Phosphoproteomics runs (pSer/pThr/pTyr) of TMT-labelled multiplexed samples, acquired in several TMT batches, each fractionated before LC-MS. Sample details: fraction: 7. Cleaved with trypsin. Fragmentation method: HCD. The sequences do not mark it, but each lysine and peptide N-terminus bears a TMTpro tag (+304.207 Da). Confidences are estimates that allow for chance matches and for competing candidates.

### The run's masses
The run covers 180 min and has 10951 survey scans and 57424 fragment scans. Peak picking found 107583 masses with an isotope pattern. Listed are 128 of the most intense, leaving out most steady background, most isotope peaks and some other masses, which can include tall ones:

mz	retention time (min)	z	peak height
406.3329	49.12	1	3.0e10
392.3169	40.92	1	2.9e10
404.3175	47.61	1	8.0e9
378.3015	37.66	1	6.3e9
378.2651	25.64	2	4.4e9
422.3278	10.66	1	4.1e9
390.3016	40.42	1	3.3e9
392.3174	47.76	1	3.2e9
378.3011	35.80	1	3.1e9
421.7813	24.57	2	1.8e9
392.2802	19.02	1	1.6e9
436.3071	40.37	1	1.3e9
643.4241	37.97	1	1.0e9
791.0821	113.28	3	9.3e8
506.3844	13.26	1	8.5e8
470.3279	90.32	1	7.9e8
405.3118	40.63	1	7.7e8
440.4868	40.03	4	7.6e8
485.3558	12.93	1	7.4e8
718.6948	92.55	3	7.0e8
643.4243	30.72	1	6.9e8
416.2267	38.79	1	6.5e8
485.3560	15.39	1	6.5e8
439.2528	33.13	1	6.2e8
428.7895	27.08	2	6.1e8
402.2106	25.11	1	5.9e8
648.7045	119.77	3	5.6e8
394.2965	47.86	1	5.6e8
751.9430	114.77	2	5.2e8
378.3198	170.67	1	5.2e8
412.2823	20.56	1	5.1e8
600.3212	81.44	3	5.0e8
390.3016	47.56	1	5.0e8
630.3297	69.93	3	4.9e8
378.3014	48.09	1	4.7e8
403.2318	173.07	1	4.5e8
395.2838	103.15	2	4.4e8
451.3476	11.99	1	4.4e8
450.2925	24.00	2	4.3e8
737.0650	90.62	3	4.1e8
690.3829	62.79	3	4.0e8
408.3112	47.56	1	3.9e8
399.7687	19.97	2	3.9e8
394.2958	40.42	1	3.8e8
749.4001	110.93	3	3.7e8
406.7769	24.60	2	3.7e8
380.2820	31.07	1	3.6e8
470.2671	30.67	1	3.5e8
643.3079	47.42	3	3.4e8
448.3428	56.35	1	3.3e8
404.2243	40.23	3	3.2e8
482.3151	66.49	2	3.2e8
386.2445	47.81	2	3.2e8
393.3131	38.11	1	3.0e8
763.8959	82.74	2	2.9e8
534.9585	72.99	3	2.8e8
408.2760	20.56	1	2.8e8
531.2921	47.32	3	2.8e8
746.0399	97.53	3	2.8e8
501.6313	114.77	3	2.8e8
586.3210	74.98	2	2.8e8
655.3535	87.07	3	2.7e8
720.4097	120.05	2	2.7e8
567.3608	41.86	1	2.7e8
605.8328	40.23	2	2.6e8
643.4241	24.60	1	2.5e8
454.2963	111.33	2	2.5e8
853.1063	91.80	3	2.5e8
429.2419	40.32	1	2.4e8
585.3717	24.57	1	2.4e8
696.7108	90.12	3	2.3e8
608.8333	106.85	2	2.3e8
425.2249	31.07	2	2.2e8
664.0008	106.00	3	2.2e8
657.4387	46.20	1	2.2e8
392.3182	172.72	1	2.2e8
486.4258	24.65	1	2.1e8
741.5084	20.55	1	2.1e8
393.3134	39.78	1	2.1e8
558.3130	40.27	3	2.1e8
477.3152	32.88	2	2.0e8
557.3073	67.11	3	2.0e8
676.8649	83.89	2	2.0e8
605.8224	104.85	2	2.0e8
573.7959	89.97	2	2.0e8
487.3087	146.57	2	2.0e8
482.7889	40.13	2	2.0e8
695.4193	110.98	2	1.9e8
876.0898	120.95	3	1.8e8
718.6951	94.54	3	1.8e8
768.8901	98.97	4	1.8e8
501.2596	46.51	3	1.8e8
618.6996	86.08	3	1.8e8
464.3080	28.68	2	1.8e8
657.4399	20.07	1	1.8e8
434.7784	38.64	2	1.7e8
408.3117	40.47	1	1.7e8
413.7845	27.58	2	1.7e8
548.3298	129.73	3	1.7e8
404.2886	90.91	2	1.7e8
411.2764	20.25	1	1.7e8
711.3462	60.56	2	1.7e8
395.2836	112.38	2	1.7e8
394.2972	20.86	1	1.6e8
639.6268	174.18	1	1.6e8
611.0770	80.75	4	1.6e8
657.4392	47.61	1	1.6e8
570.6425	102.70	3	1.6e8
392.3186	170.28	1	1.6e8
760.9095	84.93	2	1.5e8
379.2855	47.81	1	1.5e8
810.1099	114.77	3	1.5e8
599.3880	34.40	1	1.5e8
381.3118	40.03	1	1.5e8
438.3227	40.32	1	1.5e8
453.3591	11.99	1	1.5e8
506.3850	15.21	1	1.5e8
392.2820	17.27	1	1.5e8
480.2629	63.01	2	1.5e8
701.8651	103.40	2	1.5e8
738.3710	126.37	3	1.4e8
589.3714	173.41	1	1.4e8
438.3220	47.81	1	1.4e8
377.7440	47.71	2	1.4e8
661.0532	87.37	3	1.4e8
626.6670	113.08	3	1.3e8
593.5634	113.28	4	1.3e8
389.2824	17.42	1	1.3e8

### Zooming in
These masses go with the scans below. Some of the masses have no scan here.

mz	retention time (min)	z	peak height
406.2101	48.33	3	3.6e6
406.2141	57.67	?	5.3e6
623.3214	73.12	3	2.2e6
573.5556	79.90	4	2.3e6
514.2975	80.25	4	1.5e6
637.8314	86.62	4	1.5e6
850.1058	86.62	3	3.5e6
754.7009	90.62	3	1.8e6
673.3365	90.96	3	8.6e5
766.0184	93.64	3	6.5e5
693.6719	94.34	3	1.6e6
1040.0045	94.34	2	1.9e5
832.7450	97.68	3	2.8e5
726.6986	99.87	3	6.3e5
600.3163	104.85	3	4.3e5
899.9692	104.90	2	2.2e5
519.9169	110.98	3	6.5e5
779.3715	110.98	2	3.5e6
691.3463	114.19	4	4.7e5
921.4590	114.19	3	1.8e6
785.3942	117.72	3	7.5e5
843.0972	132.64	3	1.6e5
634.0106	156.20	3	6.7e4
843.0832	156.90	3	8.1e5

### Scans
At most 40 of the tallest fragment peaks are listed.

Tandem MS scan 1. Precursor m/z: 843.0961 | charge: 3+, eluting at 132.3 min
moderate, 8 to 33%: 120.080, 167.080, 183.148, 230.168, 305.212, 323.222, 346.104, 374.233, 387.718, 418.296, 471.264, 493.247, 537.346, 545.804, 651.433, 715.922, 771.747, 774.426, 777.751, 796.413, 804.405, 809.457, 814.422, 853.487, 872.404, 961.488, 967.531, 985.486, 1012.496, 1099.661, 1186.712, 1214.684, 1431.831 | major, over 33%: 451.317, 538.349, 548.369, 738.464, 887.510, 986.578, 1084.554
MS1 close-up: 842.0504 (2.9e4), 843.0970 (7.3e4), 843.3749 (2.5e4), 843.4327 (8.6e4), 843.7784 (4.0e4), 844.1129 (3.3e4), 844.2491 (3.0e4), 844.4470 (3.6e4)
Annotated peaks: 451.317 y(1); 538.349 y(2); 651.433 y(3); 738.464 y(4); 853.487 y(5); 967.531 y(6); 872.404 b(5); 985.486 b(6); 1084.554 b(7); 774.426 b(5)-H3PO4; 887.510 b(6)-H3PO4; 986.578 b(7)-H3PO4; 1099.661 b(8)-H3PO4; 1214.684 b(9)-H3PO4; 305.212 tag ion
Best match: S[Phospho]LTEGLVLDTM[Oxidation]NDSLSK (likely, 75%) or SLT[Phospho]EGLVLDTM[Oxidation]NDSLSK (unlikely, 25%)
Localization is not certain.

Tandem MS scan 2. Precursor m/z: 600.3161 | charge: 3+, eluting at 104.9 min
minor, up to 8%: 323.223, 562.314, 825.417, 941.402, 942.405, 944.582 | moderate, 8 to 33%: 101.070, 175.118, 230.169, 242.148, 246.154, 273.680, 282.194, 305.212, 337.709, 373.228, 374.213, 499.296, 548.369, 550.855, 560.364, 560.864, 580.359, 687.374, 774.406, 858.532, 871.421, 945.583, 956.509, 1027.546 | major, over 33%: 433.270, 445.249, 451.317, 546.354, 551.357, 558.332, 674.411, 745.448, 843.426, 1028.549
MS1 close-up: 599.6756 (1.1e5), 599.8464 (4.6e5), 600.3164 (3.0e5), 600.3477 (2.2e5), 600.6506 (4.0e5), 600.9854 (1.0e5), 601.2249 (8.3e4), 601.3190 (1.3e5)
Annotated peaks: 175.118 y(1); 246.154 y(2); 374.213 y(3); 445.249 y(4); 558.332 y(5); 687.374 y(6); 774.406 y(7); 941.402 y(8); 433.270 b(1); 546.354 b(2); 674.411 b(3); 745.448 b(4); 858.532 b(5); 843.426 y(8)-H3PO4; 956.509 y(9)-H3PO4; 1027.546 y(10)-H3PO4; 242.148 LQ internal; 101.070 imm. Q; 305.212 tag ion; 942.405 y(8) M+1; 1028.549 y(10)-H3PO4 M+1
Best match: QLQALS[Phospho]SELAQAR (probable, 90%) or QLQALSS[Phospho]ELAQAR (unlikely, 5%)
Localization is not certain.

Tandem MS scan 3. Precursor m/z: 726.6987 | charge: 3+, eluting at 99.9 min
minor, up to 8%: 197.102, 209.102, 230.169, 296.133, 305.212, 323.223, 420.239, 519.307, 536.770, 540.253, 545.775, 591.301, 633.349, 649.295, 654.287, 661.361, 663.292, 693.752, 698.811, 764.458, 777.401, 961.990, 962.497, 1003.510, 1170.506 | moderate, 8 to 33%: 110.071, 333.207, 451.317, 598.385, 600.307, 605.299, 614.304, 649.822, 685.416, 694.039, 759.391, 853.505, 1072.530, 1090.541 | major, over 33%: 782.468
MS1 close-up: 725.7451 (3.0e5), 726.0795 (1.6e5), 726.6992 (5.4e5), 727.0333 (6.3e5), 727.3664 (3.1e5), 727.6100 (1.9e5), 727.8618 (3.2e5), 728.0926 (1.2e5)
Annotated peaks: 451.317 y(1); 598.385 y(2); 685.416 y(3); 782.468 y(4); 853.505 y(5); 661.361 y(9)^2; 420.239 b(1); 519.307 b(2); 633.349 b(3); 663.292 b(9)^2; 698.811 b(10)^2; 764.458 y(4)-H2O; 759.391 b(5)-H3PO4; 1003.510 b(7)-H3PO4; 1090.541 b(8)-H3PO4; 1170.506 b(8)-H2O; 614.304 b(9)-H3PO4^2; 654.287 b(9)-H2O^2; 649.822 b(10)-H3PO4^2; 694.039 parent-H3PO4^3; 209.102 HA internal; 296.133 SHA internal; 540.253 PFSHA internal; 110.071 imm. H; 305.212 tag ion
Best match: DVNGS[Phospho]PFSHAPSFK (probable, 95%)

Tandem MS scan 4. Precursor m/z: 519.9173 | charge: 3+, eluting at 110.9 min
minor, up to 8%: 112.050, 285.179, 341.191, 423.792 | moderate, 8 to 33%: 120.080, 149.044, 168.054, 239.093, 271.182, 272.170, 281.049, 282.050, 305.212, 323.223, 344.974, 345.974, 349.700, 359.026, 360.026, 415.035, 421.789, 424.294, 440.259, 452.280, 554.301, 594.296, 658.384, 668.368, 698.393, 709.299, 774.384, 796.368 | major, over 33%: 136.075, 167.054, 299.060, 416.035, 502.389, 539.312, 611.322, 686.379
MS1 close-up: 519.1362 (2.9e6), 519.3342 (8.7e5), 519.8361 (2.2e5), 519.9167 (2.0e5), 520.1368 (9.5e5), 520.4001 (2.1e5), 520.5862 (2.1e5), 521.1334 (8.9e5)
Annotated peaks: 272.170 y(2); 709.299 y(6); 452.280 b(1); 539.312 b(2); 686.379 b(3); 341.191 y(3)-H3PO4; 440.259 y(4)-H3PO4; 554.301 y(5)-H3PO4; 611.322 y(6)-H3PO4; 774.384 y(7)-H3PO4; 668.368 b(3)-H2O; 658.384 a(3); 120.080 imm. F; 136.075 imm. Y; 305.212 tag ion
Best match: FSFYGNVS[Phospho]PR (confident, 98%)

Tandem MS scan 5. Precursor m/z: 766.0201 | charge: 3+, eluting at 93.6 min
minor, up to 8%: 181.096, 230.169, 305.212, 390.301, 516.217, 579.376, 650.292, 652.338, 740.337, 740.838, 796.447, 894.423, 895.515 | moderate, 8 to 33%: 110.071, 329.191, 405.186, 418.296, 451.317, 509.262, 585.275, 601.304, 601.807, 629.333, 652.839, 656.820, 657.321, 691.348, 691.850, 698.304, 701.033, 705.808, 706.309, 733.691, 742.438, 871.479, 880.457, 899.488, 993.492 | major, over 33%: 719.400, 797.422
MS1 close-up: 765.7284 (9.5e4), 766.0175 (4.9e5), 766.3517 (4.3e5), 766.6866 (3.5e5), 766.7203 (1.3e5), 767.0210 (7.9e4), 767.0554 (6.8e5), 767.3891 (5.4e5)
Annotated peaks: 329.191 y(3); 629.333 y(7); 797.422 y(9); 650.292 y(13)^2; 418.296 b(1); 719.400 b(3); 880.457 y(10)-H3PO4; 509.262 y(11)-H3PO4^2; 601.304 y(13)-H3PO4^2; 740.337 y(15)-H3PO4^2; 899.488 b(5)-H3PO4; 390.301 a(1); 110.071 imm. H; 305.212 tag ion; 601.807 y(13)-H3PO4^2 M+1; 740.838 y(15)-H3PO4^2 M+1
Best match: IWDPT[Phospho]PSHT[Phospho]PAGAATPGR (probable, 90%)

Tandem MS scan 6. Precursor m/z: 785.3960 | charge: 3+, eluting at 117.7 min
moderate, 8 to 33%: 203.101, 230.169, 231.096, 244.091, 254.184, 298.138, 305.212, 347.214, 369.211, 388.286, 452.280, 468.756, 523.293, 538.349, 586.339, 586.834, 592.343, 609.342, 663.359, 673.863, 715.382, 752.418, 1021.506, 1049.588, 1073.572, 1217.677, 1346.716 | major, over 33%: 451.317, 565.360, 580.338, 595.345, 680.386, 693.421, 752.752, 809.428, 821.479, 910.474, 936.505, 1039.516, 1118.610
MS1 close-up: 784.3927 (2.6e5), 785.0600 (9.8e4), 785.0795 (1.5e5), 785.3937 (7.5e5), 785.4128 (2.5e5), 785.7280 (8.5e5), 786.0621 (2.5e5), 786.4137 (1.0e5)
Annotated peaks: 451.317 y(1); 565.360 y(2); 680.386 y(3); 809.428 y(4); 910.474 y(5); 1039.516 y(6); 452.280 b(1); 580.338 b(2); 693.421 b(3); 821.479 b(4); 936.505 b(5); 1049.588 b(6); 663.359 y(3)-NH3; 1021.506 y(6)-H2O; 1118.610 b(7)-H3PO4; 1217.677 b(8)-H3PO4; 1346.716 b(9)-H3PO4; 203.101 ET-CO internal; 231.096 ET internal; 244.091 QD internal; 305.212 tag ion
Best match: FQIQDIS[Phospho]VETEDNK (confident, 99%)

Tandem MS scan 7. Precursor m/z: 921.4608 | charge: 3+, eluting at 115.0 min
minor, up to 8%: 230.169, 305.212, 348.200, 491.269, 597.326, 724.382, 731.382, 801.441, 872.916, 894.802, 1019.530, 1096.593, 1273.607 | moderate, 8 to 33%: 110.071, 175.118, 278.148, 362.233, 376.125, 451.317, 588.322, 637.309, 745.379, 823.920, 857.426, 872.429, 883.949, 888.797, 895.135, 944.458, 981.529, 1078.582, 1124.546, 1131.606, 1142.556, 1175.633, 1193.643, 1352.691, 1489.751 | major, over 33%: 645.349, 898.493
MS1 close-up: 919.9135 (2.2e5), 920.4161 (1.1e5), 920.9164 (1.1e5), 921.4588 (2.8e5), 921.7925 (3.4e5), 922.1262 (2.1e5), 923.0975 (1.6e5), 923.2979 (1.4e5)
Annotated peaks: 175.118 y(1); 801.441 y(7); 898.493 y(8); 1273.607 y(11); 637.309 y(11)^2; 362.233 b(1); 645.349 b(4); 857.426 b(6); 944.458 b(7); 1142.556 b(9); 1352.691 b(11); 1489.751 b(12); 745.379 b(12)^2; 981.529 y(9)-H3PO4; 491.269 y(9)-H3PO4^2; 1078.582 y(10)-H3PO4; 1175.633 y(11)-H3PO4; 588.322 y(11)-H3PO4^2; 1124.546 b(9)-H2O; 883.949 b(15)-H3PO4^2; 888.797 parent-H3PO4^3; 348.200 PLH internal; 376.125 PPT[Phospho] internal; 110.071 imm. H; 305.212 tag ion
Best match: GPGEPDSPTPLHPPT[Phospho]PPILSTDR (confident, 99%)

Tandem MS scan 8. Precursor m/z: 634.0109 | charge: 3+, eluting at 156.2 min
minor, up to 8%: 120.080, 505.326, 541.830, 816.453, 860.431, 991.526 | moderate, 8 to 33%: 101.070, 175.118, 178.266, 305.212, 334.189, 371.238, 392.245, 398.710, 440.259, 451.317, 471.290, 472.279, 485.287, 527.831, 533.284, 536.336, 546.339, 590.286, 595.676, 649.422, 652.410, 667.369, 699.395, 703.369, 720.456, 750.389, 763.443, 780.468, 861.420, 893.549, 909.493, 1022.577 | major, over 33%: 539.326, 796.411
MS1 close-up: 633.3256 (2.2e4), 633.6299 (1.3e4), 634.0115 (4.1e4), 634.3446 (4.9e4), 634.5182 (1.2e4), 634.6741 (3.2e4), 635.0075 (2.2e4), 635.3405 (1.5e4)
Annotated peaks: 175.118 y(1); 371.238 y(3); 750.389 y(6); 991.526 y(8); 392.245 b(1); 667.369 b(3); 796.411 b(4); 909.493 b(5); 1022.577 b(6); 440.259 y(4)-H3PO4; 539.326 y(5)-H3PO4; 652.410 y(6)-H3PO4; 780.468 y(7)-H3PO4; 860.431 y(7)-H2O; 861.420 y(7)-NH3; 893.549 y(8)-H3PO4; 101.070 imm. Q; 120.080 imm. F; 305.212 tag ion
Best match: SFQEILQIVS[Phospho]PVR (confident, 99%)

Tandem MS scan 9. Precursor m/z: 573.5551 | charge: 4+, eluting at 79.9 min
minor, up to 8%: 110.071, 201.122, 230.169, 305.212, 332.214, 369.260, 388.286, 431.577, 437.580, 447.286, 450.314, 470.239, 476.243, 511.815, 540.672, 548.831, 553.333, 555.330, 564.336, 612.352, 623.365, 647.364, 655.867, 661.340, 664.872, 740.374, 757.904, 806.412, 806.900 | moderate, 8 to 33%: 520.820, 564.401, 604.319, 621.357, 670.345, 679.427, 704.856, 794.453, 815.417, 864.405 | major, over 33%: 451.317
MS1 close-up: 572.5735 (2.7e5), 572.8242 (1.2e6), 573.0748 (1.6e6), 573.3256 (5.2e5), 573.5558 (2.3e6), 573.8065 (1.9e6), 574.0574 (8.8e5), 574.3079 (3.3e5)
Annotated peaks: 451.317 y(1); 564.401 y(2); 679.427 y(3); 794.453 y(4); 369.260 b(1)^2; 670.345 b(6)^2; 864.405 b(10)^2; 447.286 b(3)-H3PO4^2; 520.820 b(4)-H3PO4^2; 564.336 b(5)-H3PO4^2; 604.319 b(5)-H2O^2; 621.357 b(6)-H3PO4^2; 661.340 b(6)-H2O^2; 664.872 b(7)-H3PO4^2; 704.856 b(7)-H2O^2; 740.374 b(8)-H2O^2; 757.904 b(9)-H3PO4^2; 815.417 b(10)-H3PO4^2; 305.212 tag ion
Best match: KSS[Phospho]FSNSADDIK (likely, 65%) or KS[Phospho]SFSNSADDIK (unlikely, 35%)
Localization is not certain.

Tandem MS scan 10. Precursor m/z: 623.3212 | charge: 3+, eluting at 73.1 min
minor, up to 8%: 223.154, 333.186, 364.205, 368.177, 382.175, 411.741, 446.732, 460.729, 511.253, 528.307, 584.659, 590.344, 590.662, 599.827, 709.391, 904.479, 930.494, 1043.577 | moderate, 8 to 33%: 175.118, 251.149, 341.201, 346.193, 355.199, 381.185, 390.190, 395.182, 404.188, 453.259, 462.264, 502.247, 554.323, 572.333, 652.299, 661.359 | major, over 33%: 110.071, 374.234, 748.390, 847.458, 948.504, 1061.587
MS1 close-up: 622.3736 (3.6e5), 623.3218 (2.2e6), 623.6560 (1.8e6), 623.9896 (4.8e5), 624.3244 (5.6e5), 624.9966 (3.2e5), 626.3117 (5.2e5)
Annotated peaks: 175.118 y(1); 661.359 y(6); 748.390 y(7); 847.458 y(8); 948.504 y(9); 1061.587 y(10); 599.827 y(11)^2; 404.188 b(4)^2; 460.729 b(5)^2; 511.253 b(6)^2; 930.494 y(9)-H2O; 1043.577 y(10)-H2O; 572.333 b(3)-H3PO4; 652.299 b(3)-H2O; 709.391 b(4)-H3PO4; 355.199 b(4)-H3PO4^2; 395.182 b(4)-H2O^2; 411.741 b(5)-H3PO4^2; 462.264 b(6)-H3PO4^2; 502.247 b(6)-H2O^2; 590.662 parent-H3PO4^3; 223.154 HL-CO internal; 251.149 HL internal; 110.071 imm. H
Best match: S[Phospho]PTHLTVSSTNALR (confident, 99%)

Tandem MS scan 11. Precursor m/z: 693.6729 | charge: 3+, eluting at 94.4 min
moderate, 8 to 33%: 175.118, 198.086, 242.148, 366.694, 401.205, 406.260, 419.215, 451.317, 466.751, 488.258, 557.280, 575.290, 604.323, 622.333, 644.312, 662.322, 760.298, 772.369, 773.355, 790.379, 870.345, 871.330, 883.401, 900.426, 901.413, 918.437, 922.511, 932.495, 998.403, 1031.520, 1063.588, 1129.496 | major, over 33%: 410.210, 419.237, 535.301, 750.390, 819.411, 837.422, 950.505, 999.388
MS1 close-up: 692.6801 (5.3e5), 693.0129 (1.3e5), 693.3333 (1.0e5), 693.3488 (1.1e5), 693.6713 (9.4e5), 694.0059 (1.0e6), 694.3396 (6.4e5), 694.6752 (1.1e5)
Annotated peaks: 175.118 y(1); 419.237 y(3); 760.298 y(6); 1129.496 y(9); 406.260 b(1); 535.301 b(2); 622.333 b(3); 750.390 b(4); 837.422 b(5); 950.505 b(6); 1063.588 b(7); 488.258 y(4)-H3PO4; 575.290 y(5)-H3PO4; 662.322 y(6)-H3PO4; 790.379 y(7)-H3PO4; 870.345 y(7)-H2O; 871.330 y(7)-NH3; 918.437 y(8)-H3PO4; 998.403 y(8)-H2O; 999.388 y(8)-NH3; 1031.520 y(9)-H3PO4; 604.323 b(3)-H2O; 819.411 b(5)-H2O; 932.495 b(6)-H2O; 922.511 a(6); 242.148 LQ internal
Best match: TESQSLLQQSSS[Phospho]PFR (confident, 98%)

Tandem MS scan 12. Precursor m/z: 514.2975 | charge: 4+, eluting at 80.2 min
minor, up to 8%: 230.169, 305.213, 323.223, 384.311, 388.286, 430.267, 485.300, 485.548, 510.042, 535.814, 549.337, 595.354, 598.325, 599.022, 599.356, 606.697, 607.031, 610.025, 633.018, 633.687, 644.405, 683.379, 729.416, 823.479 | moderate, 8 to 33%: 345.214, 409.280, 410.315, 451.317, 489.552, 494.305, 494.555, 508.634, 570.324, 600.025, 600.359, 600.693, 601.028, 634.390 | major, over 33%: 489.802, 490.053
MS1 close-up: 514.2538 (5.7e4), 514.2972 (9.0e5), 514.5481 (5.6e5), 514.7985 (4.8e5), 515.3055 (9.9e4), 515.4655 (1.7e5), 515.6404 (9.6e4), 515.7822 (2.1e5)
Annotated peaks: 451.317 y(1); 409.280 y(4)^2; 598.325 y(7)^2; 683.379 y(9)^2; 345.214 b(3)^2; 430.267 b(5)^2; 535.814 b(7)^2; 549.337 y(7)-H3PO4^2; 634.390 y(9)-H3PO4^2; 729.416 b(4)-NH3; 570.324 b(8)-H3PO4^2; 489.802 parent-H3PO4^4; 510.042 parent-NH3^4; 305.213 tag ion; 490.053 parent-H3PO4^4 M+1
Best match: RLDGLPNS[Phospho]PIRK (likely, 70%)

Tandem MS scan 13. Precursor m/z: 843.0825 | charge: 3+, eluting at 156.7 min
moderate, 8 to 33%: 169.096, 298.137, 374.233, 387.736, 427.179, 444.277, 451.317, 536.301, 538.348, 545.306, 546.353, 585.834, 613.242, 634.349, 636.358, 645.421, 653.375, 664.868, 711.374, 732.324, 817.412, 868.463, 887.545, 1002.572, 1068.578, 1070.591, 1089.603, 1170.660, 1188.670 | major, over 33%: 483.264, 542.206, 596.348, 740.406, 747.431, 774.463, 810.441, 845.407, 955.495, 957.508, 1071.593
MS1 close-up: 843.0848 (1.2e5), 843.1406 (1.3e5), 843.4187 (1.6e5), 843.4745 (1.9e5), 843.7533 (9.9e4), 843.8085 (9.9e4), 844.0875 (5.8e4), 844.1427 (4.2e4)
Annotated peaks: 483.264 y(5); 596.348 y(6); 711.374 y(7); 810.441 y(8); 957.508 y(9); 1070.591 y(10); 732.324 b(3); 845.407 b(4); 634.349 b(3)-H3PO4; 747.431 b(4)-H3PO4; 817.412 a(4); 298.137 PAE internal; 427.179 PAEE internal; 542.206 PAEED internal; 613.242 PAEEDA internal
Best match: S[Phospho]PYLPAEEDALFVDLPGGPR (probable, 90%)

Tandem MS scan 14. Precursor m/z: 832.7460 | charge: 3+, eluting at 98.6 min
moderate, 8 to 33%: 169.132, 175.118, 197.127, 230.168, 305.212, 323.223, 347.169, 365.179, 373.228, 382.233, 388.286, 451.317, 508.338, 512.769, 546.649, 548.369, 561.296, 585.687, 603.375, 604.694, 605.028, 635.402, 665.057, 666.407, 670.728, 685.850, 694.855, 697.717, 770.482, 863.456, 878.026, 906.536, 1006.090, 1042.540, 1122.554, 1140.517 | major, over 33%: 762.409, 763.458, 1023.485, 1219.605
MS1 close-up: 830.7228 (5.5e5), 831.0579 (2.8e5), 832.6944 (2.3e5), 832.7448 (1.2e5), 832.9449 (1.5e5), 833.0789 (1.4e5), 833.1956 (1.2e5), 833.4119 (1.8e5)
Annotated peaks: 451.317 y(1); 508.338 y(2); 666.407 y(4); 763.458 y(5); 382.233 y(5)^2; 603.375 b(3); 373.228 y(5)-H2O^2; 1140.517 b(8)-H3PO4; 305.212 tag ion
Best match: NLATS[Phospho]ADT[Phospho]PPSTIPGTGK (possible, 40%) or NLAT[Phospho]SADT[Phospho]PPSTIPGTGK (unlikely, 30%) or NLAT[Phospho]S[Phospho]ADTPPSTIPGTGK (unlikely, 10%)
Localization is not certain.

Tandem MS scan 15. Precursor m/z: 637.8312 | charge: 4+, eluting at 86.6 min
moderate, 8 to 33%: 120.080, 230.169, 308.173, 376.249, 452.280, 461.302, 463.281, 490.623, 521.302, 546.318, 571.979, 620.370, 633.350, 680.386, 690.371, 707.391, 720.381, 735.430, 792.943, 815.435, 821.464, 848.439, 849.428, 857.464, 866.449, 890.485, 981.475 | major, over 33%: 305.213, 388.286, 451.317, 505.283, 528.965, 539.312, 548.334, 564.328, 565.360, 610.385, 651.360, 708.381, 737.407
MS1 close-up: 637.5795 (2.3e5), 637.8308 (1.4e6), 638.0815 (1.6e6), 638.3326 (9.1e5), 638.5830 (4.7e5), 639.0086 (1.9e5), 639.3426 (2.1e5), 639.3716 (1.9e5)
Annotated peaks: 451.317 y(1); 565.360 y(2); 680.386 y(3); 737.407 y(4); 866.449 y(5); 981.475 y(6); 707.391 y(7)^2; 376.249 b(1); 463.281 b(2); 564.328 b(3); 651.360 b(4); 708.381 b(5); 821.464 b(6); 548.334 y(2)-NH3; 720.381 y(4)-NH3; 848.439 y(5)-H2O; 849.428 y(5)-NH3; 815.435 y(9)-H3PO4^2; 546.318 b(3)-H2O; 633.350 b(4)-H2O; 690.371 b(5)-H2O; 890.485 b(7)-H3PO4; 735.430 b(9)-H3PO4^2; 792.943 b(10)-H3PO4^2; 857.464 b(11)-H3PO4^2; 120.080 imm. F; 305.213 tag ion
Best match: ASTSGLS[Phospho]FKDEGDNK (confident, 98%)

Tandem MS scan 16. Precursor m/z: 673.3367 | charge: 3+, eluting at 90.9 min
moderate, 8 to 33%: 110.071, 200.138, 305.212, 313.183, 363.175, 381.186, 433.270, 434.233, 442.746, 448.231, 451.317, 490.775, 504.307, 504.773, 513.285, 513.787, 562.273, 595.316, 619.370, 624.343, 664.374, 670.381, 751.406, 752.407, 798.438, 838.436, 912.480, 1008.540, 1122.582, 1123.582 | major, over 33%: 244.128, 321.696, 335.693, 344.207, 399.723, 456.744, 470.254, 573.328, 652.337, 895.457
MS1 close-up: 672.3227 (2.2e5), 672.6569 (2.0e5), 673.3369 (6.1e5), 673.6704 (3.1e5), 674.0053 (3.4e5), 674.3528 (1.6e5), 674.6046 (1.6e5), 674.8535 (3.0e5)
Annotated peaks: 244.128 y(2); 381.186 y(3); 664.374 y(6); 751.406 y(7); 838.436 y(8); 895.457 y(9); 448.231 y(9)^2; 1008.540 y(10); 504.773 y(10)^2; 1122.582 y(11); 433.270 b(1); 504.307 b(2); 363.175 y(3)-H2O; 573.328 b(3)-H3PO4; 670.381 b(4)-H3PO4; 798.438 b(5)-H3PO4; 912.480 b(6)-H3PO4; 110.071 imm. H; 305.212 tag ion; 1123.582 y(11) M+1
Best match: QAS[Phospho]PQNLGSSGLLHPQ (confident, 99%)

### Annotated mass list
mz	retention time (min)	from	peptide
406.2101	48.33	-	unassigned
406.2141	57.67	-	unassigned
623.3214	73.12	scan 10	S[Phospho]PTHLTVSSTNALR
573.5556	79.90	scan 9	KSS[Phospho]FSNSADDIK (site uncertain)
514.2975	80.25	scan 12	RLDGLPNS[Phospho]PIRK (uncertain)
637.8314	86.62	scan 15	ASTSGLS[Phospho]FKDEGDNK
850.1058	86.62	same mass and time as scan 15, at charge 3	ASTSGLS[Phospho]FKDEGDNK
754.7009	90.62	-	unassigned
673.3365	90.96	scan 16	QAS[Phospho]PQNLGSSGLLHPQ
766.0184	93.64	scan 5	IWDPT[Phospho]PSHT[Phospho]PAGAATPGR
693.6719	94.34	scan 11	TESQSLLQQSSS[Phospho]PFR
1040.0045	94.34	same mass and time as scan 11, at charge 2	TESQSLLQQSSS[Phospho]PFR
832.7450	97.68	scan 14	NLATS[Phospho]ADT[Phospho]PPSTIPGTGK (only a guess)
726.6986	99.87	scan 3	DVNGS[Phospho]PFSHAPSFK
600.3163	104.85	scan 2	QLQALS[Phospho]SELAQAR (site uncertain)
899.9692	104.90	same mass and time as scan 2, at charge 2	QLQALS[Phospho]SELAQAR (site uncertain)
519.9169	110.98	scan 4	FSFYGNVS[Phospho]PR
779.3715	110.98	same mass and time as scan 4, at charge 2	FSFYGNVS[Phospho]PR
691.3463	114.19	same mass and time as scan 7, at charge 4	GPGEPDSPTPLHPPT[Phospho]PPILSTDR
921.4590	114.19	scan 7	GPGEPDSPTPLHPPT[Phospho]PPILSTDR
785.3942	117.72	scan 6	FQIQDIS[Phospho]VETEDNK
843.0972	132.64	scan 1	S[Phospho]LTEGLVLDTM[Oxidation]NDSLSK (site uncertain)
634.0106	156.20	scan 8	SFQEILQIVS[Phospho]PVR
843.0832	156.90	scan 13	S[Phospho]PYLPAEEDALFVDLPGGPR